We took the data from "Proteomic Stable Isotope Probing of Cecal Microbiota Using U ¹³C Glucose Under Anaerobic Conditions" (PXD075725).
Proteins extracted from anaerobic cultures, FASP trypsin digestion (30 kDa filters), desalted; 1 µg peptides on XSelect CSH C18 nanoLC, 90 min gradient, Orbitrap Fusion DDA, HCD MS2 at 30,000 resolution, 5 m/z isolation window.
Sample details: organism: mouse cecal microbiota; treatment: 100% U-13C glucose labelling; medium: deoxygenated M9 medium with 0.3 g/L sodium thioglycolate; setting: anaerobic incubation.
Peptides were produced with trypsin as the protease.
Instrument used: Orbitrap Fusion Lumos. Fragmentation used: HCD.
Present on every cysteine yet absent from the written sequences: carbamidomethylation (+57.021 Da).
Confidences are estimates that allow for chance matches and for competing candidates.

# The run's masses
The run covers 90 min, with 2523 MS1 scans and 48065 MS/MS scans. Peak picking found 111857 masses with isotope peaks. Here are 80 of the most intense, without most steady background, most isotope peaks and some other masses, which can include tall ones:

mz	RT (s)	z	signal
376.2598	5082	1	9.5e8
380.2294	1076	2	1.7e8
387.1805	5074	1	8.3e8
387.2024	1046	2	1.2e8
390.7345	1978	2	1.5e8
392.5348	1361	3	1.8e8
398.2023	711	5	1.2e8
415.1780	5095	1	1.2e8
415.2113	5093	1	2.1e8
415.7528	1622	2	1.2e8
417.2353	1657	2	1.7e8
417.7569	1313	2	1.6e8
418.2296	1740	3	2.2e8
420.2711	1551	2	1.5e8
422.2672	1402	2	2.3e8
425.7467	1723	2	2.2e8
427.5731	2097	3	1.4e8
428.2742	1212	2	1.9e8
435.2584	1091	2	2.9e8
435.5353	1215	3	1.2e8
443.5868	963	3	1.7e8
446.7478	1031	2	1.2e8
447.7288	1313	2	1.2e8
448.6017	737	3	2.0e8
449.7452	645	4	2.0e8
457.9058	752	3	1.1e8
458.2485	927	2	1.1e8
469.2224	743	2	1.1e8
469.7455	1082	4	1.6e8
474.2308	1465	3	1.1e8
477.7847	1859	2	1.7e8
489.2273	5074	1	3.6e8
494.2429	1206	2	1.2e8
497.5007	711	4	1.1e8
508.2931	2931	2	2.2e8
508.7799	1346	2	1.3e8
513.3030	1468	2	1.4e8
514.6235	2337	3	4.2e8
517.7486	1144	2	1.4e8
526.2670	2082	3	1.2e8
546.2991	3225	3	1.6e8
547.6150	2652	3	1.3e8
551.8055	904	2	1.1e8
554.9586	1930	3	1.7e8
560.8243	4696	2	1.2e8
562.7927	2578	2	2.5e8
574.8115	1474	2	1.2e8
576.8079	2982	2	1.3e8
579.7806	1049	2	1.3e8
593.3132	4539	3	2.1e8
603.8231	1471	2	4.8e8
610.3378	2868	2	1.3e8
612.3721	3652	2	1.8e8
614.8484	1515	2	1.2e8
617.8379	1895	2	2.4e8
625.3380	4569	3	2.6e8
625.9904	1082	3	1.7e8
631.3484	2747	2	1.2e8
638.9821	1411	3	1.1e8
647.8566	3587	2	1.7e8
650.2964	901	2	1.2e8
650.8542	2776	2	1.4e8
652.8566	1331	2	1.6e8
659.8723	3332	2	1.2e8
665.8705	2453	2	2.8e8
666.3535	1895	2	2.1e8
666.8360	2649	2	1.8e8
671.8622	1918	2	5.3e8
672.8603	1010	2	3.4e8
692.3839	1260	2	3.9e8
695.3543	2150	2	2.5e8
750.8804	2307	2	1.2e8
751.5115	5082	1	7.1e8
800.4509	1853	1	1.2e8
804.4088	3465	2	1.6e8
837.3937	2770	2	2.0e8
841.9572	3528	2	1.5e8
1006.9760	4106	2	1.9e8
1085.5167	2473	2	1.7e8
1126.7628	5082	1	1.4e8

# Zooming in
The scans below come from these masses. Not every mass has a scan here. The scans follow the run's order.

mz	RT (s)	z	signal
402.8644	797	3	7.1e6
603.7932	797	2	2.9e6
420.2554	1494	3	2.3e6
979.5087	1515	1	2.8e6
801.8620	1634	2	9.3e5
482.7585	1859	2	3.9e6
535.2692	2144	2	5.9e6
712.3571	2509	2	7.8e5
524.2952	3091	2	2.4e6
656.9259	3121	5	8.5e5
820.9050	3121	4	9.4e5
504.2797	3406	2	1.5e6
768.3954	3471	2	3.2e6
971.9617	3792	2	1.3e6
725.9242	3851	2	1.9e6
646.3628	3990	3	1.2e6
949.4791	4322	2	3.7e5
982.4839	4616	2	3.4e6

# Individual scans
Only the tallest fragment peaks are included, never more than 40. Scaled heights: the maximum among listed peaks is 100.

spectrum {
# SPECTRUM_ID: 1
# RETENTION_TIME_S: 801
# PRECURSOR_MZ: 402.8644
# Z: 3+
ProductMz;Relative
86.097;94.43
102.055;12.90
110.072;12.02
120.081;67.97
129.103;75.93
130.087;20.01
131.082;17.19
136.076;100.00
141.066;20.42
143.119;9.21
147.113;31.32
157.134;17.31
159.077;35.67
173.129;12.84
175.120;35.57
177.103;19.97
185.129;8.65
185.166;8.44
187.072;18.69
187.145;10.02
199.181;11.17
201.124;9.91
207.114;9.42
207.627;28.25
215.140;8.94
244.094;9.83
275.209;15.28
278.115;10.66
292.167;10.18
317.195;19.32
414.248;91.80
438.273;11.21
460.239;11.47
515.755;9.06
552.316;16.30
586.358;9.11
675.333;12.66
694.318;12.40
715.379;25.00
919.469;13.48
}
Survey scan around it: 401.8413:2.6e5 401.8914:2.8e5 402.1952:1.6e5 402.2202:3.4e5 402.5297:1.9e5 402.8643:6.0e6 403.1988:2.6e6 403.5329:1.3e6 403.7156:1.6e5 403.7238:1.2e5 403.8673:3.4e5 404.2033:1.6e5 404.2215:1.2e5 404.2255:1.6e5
Assigned peaks: 147.113 is y1 +K; 275.209 is y2 +K; 438.273 is y3 +Y; 552.316 is y4 +N; 715.379 is y5 +Y; 919.469 is y7 +GF; 460.239 is y7^2; 159.077 is b2 +TG; 129.103 is y1-H2O; 130.087 is y1-NH3; 515.755 is y8-H2O^2; 141.066 is b2-H2O; 131.082 is a2; 187.072 is internal GE; 244.094 is internal GEG; 278.115 is internal YN; 292.167 is internal YK; 102.055 is immonium E; 120.081 is immonium F; 136.076 is immonium Y
Suggested sequence: TGEGFYNYKK
Match probability: 99%
Alternatives: -

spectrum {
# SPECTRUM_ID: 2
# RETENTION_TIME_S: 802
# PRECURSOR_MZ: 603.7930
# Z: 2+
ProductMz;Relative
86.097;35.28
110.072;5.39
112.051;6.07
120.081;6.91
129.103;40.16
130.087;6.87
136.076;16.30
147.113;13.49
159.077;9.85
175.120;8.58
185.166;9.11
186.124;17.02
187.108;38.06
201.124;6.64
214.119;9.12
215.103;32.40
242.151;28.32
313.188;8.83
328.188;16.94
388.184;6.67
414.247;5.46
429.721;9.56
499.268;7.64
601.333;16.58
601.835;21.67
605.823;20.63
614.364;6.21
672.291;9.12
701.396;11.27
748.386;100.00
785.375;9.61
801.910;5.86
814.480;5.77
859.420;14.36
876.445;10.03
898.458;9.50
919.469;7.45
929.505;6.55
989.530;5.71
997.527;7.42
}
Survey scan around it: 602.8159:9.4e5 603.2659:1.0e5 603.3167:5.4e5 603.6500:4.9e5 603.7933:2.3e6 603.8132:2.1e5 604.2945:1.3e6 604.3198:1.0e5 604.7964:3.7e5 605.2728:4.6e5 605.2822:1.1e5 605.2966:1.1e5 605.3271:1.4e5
The same neutral mass as scan 1, in a different charge state and at about the same time. Recurring here: that scan's b2, y1 and y7.
Assigned peaks: 147.113 is y1 +K; 919.469 is y7; 159.077 is b2 +TG; 129.103 is y1-H2O; 130.087 is y1-NH3; 120.081 is immonium F; 136.076 is immonium Y
Suggested sequence: TGEGFYNYKK
Match probability: 90%
Alternatives: -

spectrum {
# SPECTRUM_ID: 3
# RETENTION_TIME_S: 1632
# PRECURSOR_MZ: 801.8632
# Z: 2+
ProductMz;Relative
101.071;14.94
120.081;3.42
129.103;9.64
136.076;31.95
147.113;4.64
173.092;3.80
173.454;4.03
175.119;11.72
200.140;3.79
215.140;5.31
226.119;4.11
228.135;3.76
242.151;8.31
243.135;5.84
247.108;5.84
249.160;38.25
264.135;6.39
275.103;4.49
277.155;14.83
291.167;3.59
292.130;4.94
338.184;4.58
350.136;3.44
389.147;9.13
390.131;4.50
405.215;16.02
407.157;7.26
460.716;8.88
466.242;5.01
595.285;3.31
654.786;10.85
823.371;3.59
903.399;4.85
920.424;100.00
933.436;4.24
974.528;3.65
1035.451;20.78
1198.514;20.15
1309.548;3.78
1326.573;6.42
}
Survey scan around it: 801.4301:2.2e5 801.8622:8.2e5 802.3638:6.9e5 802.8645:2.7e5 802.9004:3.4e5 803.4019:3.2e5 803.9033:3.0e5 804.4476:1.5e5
Assigned peaks: 175.119 is y1 +R; 338.184 is y2 +Y; 466.242 is y3 +Q; 595.285 is y4 +E; 823.371 is y6 +NN; 920.424 is y7 +P; 460.716 is y7^2; 1035.451 is y8 +D; 1198.514 is y9 +Y; 1326.573 is y10 +Q; 277.155 is b2 +YL; 405.215 is b3 +Q; 903.399 is y7-NH3; 1309.548 is y10-NH3; 654.786 is y10-H2O^2; 249.160 is a2; 242.151 is internal LQ; 264.135 is internal QY-CO; 292.130 is internal QY; 407.157 is internal QYD; 101.071 is immonium Q; 136.076 is immonium Y
Suggested sequence: YLQYDPNNEQYR
Match probability: 99%
Alternatives: -

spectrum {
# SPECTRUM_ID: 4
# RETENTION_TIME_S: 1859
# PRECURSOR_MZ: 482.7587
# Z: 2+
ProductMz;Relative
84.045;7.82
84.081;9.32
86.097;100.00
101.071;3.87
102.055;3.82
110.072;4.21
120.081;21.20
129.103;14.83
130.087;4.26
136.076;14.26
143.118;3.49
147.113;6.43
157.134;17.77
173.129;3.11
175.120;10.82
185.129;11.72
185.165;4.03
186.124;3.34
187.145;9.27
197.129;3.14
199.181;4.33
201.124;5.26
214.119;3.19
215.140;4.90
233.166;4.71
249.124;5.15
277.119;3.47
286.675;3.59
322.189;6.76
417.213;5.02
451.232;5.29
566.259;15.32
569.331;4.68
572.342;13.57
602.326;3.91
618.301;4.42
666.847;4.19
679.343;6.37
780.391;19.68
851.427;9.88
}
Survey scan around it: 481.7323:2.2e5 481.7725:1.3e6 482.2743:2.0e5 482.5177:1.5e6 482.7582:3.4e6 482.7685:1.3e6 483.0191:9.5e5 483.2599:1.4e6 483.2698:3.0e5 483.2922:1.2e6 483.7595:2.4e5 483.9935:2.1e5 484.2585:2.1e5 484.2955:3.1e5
Assigned peaks: 175.120 is y1 +R; 322.189 is y2 +F; 451.232 is y3 +E; 566.259 is y4 +D; 679.343 is y5 +I; 780.391 is y6 +T; 851.427 is y7 +A; 185.129 is b2 +IA; 417.213 is y7-H2O^2; 157.134 is a2; 187.145 is internal TI-CO; 197.129 is internal TI-H2O; 215.140 is internal TI; 249.124 is internal EF-CO; 277.119 is internal EF; 84.045 is immonium E-H2O; 86.097 is immonium L/I; 102.055 is immonium E; 120.081 is immonium F
Suggested sequence: IATIDEFR
Match probability: 99%
Alternatives: -

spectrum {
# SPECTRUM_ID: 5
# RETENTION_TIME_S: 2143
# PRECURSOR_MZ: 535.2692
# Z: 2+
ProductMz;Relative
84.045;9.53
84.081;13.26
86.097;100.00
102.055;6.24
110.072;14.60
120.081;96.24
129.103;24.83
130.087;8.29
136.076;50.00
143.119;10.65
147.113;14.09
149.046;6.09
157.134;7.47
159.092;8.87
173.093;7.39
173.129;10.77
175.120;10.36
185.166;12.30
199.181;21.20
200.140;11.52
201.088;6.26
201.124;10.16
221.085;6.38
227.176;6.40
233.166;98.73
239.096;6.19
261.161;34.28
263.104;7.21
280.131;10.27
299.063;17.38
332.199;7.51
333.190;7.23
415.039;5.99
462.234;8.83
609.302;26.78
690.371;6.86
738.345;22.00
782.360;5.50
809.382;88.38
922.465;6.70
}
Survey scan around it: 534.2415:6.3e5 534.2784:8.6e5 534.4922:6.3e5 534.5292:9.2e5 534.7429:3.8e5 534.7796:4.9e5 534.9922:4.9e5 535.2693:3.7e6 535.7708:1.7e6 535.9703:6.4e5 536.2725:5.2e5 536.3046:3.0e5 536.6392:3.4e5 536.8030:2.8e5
Assigned peaks: 175.120 is y1 +R; 333.190 is y3 +SA; 462.234 is y4 +E; 609.302 is y5 +F; 738.345 is y6 +E; 809.382 is y7 +A; 922.465 is y8 +L; 261.161 is b2 +FL; 332.199 is b3 +A; 233.166 is a2; 173.093 is internal AE-CO; 201.088 is internal AE; 84.045 is immonium E-H2O; 86.097 is immonium L/I; 102.055 is immonium E; 120.081 is immonium F
Suggested sequence: FLAEFESAR
Match probability: 99%
Alternatives: -

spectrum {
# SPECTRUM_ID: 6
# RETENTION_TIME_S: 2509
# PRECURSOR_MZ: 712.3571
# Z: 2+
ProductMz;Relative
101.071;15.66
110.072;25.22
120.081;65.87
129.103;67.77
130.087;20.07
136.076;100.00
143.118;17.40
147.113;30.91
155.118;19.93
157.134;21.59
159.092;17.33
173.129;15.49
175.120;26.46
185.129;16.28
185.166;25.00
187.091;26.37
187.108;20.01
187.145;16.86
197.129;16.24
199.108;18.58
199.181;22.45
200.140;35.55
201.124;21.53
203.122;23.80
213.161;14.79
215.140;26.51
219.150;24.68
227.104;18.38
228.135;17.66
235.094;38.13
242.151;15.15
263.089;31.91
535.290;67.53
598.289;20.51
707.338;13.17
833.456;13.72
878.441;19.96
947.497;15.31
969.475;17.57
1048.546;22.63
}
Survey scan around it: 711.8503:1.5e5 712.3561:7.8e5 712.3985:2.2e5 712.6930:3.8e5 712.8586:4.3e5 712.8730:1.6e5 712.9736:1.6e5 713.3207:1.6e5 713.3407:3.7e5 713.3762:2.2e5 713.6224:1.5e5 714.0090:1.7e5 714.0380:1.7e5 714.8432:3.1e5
Assigned peaks: 147.113 is y1 +K; 535.290 is y5; 833.456 is y8 +ANI; 947.497 is y9 +N; 1048.546 is y10 +T; 263.089 is b2 +MM; 129.103 is y1-H2O; 130.087 is y1-NH3; 200.140 is y2-H2O; 201.124 is y2-NH3; 235.094 is a2; 136.076 is immonium Y
Suggested sequence: MMLTNANIPYGAK
Match probability: 99%
Alternatives: -

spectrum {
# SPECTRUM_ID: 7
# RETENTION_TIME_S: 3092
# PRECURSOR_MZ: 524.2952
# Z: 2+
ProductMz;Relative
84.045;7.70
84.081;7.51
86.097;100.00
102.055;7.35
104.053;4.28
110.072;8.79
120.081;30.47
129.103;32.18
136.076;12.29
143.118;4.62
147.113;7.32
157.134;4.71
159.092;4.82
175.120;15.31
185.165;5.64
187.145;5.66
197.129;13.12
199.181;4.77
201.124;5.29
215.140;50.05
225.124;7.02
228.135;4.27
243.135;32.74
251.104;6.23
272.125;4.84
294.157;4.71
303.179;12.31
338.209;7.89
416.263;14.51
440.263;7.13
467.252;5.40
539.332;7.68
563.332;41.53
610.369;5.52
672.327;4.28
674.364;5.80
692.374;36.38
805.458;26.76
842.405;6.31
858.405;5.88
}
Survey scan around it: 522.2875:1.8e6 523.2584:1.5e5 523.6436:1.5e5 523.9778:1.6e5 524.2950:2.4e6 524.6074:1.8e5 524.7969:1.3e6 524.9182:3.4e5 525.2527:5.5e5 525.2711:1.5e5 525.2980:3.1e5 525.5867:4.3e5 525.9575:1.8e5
Assigned peaks: 175.120 is y1 +R; 303.179 is y2 +Q; 416.263 is y3 +I; 563.332 is y4 +F; 692.374 is y5 +E; 805.458 is y6 +L; 243.135 is b2 +EL; 674.364 is y5-H2O; 225.124 is b2-H2O; 338.209 is b3-H2O; 467.252 is b4-H2O; 102.055 is a1; 215.140 is a2; 84.045 is immonium E-H2O; 86.097 is immonium L/I; 120.081 is immonium F
Suggested sequence: ELLEFIQR
Match probability: 99%
Alternatives: -

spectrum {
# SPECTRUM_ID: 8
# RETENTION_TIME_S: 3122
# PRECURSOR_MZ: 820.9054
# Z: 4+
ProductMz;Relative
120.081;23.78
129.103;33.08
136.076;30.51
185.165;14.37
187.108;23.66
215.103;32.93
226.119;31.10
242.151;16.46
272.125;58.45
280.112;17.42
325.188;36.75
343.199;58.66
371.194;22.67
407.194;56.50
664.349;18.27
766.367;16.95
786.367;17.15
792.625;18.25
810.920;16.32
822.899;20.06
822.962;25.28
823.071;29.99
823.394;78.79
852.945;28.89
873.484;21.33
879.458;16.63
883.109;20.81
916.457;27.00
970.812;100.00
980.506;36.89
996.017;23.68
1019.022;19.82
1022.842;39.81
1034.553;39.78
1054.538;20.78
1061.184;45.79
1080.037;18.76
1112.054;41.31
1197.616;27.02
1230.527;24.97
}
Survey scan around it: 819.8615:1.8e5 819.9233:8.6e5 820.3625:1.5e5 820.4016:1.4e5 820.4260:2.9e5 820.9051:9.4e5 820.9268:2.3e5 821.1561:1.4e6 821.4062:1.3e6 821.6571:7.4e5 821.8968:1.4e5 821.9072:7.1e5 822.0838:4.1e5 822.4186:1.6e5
Assigned peaks: 879.458 is y7; 980.506 is y8 +T; 810.920 is y13^2; 996.017 is y17^2; 664.349 is y17^3; 916.457 is y24^3; 970.812 is y25^3 +Y; 1022.842 is y27^3 +GV; 1061.184 is y28^3 +D; 215.103 is b2 +VD; 272.125 is b3 +G; 371.194 is b4 +V; 187.108 is a2; 343.199 is a4; 120.081 is immonium F; 136.076 is immonium Y
Suggested sequence: VDGVYTADPEKDPTATKFDHITYEEVIAR
Match probability: 90%
Alternatives: -

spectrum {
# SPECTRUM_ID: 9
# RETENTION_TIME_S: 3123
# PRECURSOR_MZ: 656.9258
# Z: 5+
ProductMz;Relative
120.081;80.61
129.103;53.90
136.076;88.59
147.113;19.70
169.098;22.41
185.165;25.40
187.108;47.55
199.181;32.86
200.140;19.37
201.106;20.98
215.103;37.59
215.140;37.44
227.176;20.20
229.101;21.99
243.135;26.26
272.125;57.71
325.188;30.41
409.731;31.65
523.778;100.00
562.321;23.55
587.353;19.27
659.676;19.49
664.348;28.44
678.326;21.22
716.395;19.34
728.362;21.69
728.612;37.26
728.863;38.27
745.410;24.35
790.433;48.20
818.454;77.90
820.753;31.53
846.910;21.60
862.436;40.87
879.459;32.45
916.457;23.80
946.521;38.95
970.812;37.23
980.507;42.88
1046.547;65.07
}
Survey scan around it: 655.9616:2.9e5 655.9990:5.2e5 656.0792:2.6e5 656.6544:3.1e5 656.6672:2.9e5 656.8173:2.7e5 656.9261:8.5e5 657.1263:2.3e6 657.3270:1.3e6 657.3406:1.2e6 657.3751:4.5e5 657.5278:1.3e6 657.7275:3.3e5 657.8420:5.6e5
The same neutral mass as scan 8, in a different charge state and at about the same time. Recurring here: that scan's b2, b3, y7, y8, y17^3, y24^3 and y25^3.
Assigned peaks: 587.353 is y5; 716.395 is y6 +E; 879.459 is y7 +Y; 980.507 is y8 +T; 664.348 is y17^3; 820.753 is y21^3; 916.457 is y24^3 +TAD; 970.812 is y25^3 +Y; 215.103 is b2 +VD; 272.125 is b3 +G; 862.436 is y7-NH3; 187.108 is a2; 120.081 is immonium F; 136.076 is immonium Y
Suggested sequence: VDGVYTADPEKDPTATKFDHITYEEVIAR
Match probability: 90%
Alternatives: -

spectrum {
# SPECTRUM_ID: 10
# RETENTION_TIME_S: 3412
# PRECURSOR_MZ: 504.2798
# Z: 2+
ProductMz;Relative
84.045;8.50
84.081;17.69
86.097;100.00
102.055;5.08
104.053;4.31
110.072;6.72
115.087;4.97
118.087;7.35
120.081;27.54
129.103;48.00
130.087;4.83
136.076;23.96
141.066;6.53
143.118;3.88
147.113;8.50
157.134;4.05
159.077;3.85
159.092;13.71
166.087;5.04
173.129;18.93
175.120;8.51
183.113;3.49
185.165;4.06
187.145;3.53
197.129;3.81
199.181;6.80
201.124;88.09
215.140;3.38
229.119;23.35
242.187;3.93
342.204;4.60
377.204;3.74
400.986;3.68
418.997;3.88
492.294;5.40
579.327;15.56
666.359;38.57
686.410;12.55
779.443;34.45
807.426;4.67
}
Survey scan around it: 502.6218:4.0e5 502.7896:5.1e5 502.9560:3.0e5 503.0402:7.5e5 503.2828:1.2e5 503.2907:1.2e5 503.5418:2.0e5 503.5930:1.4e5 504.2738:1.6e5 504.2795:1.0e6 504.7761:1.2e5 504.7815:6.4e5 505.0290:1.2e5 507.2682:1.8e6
Assigned peaks: nothing assigned
Suggested sequence: unassigned

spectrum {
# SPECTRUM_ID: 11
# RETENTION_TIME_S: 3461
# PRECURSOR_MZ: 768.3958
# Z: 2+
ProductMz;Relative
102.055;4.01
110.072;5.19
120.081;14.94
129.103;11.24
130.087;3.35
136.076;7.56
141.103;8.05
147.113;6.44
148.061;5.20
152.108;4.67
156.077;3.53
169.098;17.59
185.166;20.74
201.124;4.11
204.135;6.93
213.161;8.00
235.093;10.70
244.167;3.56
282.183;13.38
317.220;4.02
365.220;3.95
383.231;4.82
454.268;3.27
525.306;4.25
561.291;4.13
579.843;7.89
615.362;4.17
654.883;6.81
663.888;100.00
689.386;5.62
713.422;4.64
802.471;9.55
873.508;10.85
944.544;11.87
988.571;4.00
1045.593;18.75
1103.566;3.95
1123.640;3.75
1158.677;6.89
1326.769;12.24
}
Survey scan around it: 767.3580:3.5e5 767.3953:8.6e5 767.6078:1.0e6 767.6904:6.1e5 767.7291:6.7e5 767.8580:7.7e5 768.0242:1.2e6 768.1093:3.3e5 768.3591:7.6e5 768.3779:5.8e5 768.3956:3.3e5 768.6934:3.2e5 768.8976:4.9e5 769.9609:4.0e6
Assigned peaks: 148.061 is y1 +E; 235.093 is y2 +S; 1103.566 is b9; 102.055 is a1; 201.124 is a2; 120.081 is immonium F
Suggested sequence: EVVKEIEFEVVSE
Match probability: 90%
Alternatives: -

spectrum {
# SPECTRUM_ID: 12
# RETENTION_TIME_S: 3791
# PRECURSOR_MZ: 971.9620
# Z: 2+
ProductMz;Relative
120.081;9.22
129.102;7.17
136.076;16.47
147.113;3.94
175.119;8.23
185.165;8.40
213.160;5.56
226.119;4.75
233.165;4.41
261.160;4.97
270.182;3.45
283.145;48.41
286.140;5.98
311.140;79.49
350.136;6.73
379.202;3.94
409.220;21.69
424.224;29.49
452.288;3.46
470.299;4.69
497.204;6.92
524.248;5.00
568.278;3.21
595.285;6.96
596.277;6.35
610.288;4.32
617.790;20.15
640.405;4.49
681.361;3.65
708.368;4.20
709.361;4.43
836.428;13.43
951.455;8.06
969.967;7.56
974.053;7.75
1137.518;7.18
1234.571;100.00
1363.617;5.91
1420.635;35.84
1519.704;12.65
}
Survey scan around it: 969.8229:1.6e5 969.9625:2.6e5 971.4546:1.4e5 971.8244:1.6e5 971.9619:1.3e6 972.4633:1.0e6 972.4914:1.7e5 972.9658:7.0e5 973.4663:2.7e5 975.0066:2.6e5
Assigned peaks: 175.119 is y1 +R; 409.220 is y3 +YA; 524.248 is y4 +D; 595.285 is y5 +A; 708.368 is y6 +L; 836.428 is y7 +Q; 951.455 is y8 +D; 1137.518 is y10 +GE; 1234.571 is y11 +P; 617.790 is y11^2; 1363.617 is y12 +E; 1420.635 is y13 +G; 1519.704 is y14 +V; 311.140 is b2 +YF; 424.224 is b3 +I; 709.361 is b6 +VGE; 283.145 is a2; 681.361 is a6; 185.165 is internal IV-CO; 213.160 is internal IV; 233.165 is internal FI-CO; 261.160 is internal FI; 270.182 is internal IVG; 286.140 is internal VGE; 350.136 is internal ADY; 120.081 is immonium F; 136.076 is immonium Y
Suggested sequence: YFIVGEPGEDQLADYAR
Match probability: 99%
Alternatives: -

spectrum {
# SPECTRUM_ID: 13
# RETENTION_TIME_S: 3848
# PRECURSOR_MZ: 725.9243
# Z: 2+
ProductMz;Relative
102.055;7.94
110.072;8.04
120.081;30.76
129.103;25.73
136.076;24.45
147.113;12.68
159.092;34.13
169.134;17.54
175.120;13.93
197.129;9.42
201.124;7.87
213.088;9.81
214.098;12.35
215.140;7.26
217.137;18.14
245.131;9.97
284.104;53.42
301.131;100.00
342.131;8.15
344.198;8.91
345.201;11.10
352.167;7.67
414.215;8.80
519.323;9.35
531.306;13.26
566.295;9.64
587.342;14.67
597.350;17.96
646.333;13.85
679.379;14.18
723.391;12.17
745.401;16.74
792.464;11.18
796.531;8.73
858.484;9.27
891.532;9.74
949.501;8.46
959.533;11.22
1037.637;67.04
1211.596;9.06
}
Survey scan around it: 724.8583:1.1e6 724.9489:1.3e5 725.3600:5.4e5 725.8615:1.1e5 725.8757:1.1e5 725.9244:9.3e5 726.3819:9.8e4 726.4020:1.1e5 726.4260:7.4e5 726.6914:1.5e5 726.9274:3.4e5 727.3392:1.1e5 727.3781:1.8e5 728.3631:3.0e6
Assigned peaks: 147.113 is y1 +K; 796.531 is y7; 1037.637 is y10 +PGS; 519.323 is y10^2; 301.131 is b2 +WN; 414.215 is b3 +I; 129.103 is y1-H2O; 284.104 is b2-NH3; 566.295 is internal PGSPQV; 159.092 is immonium W
Suggested sequence: WNIPGSPQVILVK
Match probability: 90%
Alternatives: -
Probable second peptide in the scan: ETEETLVDGWLR, 2+, precursor 724.36. Ions: 175.120 is y1; 531.306 is y4; 646.333 is y5; 745.401 is y6; 858.484 is y7; 959.533 is y8

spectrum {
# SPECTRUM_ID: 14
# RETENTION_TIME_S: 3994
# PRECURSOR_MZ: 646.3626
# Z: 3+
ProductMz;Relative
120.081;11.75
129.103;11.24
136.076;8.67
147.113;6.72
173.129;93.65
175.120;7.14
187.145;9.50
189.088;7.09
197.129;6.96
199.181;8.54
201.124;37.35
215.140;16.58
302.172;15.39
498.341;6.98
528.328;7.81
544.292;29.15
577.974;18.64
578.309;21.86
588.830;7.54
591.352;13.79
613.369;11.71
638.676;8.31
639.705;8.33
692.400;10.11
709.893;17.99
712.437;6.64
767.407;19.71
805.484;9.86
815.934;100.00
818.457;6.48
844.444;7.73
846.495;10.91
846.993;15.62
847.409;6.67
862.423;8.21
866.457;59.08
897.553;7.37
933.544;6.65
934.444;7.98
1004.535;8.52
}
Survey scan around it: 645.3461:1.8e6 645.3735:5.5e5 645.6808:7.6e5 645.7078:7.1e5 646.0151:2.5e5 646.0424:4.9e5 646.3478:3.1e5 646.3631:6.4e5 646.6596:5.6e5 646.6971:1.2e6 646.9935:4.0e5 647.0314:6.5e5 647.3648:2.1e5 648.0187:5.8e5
Assigned peaks: 147.113 is y1 +K; 197.129 is y3^2 +FV; 591.352 is y5 +PT; 692.400 is y6 +T; 805.484 is y7 +L; 933.544 is y8 +Q; 818.457 is y15^2; 189.088 is b2 +TS; 302.172 is b3 +I; 1004.535 is b10; 129.103 is y1-H2O; 120.081 is immonium F
Suggested sequence: TSIFDAKAGIQLTPTFVK
Match probability: 90%
Alternatives: -

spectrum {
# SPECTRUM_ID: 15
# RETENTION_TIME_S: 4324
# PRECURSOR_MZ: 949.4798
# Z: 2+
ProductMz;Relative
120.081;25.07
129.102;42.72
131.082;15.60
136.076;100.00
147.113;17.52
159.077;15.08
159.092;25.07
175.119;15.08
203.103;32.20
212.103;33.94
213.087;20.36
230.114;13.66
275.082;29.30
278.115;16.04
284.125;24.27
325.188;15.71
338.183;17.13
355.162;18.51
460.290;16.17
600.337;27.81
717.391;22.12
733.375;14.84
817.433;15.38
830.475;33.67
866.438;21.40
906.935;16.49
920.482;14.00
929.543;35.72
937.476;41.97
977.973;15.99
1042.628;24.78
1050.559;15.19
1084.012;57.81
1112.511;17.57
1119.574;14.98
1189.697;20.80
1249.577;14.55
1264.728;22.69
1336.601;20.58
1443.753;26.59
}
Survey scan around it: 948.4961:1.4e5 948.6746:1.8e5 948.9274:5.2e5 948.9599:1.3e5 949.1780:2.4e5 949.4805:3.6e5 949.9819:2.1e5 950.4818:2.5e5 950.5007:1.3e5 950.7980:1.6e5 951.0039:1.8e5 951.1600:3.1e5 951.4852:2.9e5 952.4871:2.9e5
Assigned peaks: 147.113 is y1 +K; 717.391 is y7; 830.475 is y8 +I; 929.543 is y9 +V; 1042.628 is y10 +L; 1189.697 is y11 +F; 129.102 is y1-H2O; 284.125 is b3-H2O; 120.081 is immonium F; 136.076 is immonium Y
Suggested sequence: VSDDEYFLVINASNIAK
Match probability: 90%
Alternatives: -

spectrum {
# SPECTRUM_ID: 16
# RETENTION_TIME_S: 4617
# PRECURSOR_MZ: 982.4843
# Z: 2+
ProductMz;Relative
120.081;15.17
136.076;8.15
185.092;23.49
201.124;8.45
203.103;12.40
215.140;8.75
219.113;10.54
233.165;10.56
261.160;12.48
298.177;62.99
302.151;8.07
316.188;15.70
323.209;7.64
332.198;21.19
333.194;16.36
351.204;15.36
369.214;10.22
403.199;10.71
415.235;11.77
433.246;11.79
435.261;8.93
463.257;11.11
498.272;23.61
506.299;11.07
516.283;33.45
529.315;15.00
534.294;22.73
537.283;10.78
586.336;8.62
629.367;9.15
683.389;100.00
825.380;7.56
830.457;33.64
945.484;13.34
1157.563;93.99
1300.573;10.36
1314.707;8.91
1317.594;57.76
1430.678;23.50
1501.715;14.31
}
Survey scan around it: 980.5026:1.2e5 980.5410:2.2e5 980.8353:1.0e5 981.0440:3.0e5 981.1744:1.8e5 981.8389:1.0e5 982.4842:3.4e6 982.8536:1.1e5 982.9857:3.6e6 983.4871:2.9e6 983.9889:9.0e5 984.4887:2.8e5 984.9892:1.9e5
Assigned peaks: 333.194 is y2 +WK; 529.315 is y4 +PV; 586.336 is y5 +G; 683.389 is y6 +P; 830.457 is y7 +F; 945.484 is y8 +D; 1157.563 is y10 +PD; 1317.594 is y11 +C; 1430.678 is y12 +I; 1501.715 is y13 +A; 203.103 is b2 +TT; 316.188 is b3 +L; 463.257 is b4 +F; 534.294 is b5 +A; 415.235 is y3-NH3; 1300.573 is y11-NH3; 185.092 is b2-H2O; 298.177 is b3-H2O; 516.283 is b5-H2O; 629.367 is b6-H2O; 435.261 is a4; 506.299 is a5; 215.140 is internal TL; 219.113 is internal FA; 233.165 is internal LF-CO; 261.160 is internal LF; 302.151 is internal FPG; 332.198 is internal LFA; 351.204 is internal PGPV; 433.246 is internal TLFA; 537.283 is internal PGPVW; 120.081 is immonium F
Suggested sequence: TTLFAICPDDFPGPVWK
Match probability: 99%
Alternatives: -

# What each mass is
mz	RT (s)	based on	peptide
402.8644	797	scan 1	TGEGFYNYKK
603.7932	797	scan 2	TGEGFYNYKK
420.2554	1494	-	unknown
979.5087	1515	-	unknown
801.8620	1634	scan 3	YLQYDPNNEQYR
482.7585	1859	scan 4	IATIDEFR
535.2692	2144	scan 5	FLAEFESAR
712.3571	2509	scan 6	MMLTNANIPYGAK
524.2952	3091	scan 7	ELLEFIQR
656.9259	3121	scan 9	VDGVYTADPEKDPTATKFDHITYEEVIAR
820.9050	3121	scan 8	VDGVYTADPEKDPTATKFDHITYEEVIAR
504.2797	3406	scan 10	unknown
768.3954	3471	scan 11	EVVKEIEFEVVSE
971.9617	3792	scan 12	YFIVGEPGEDQLADYAR
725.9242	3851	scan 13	WNIPGSPQVILVK
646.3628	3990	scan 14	TSIFDAKAGIQLTPTFVK
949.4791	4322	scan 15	VSDDEYFLVINASNIAK
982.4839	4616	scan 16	TTLFAICPDDFPGPVWK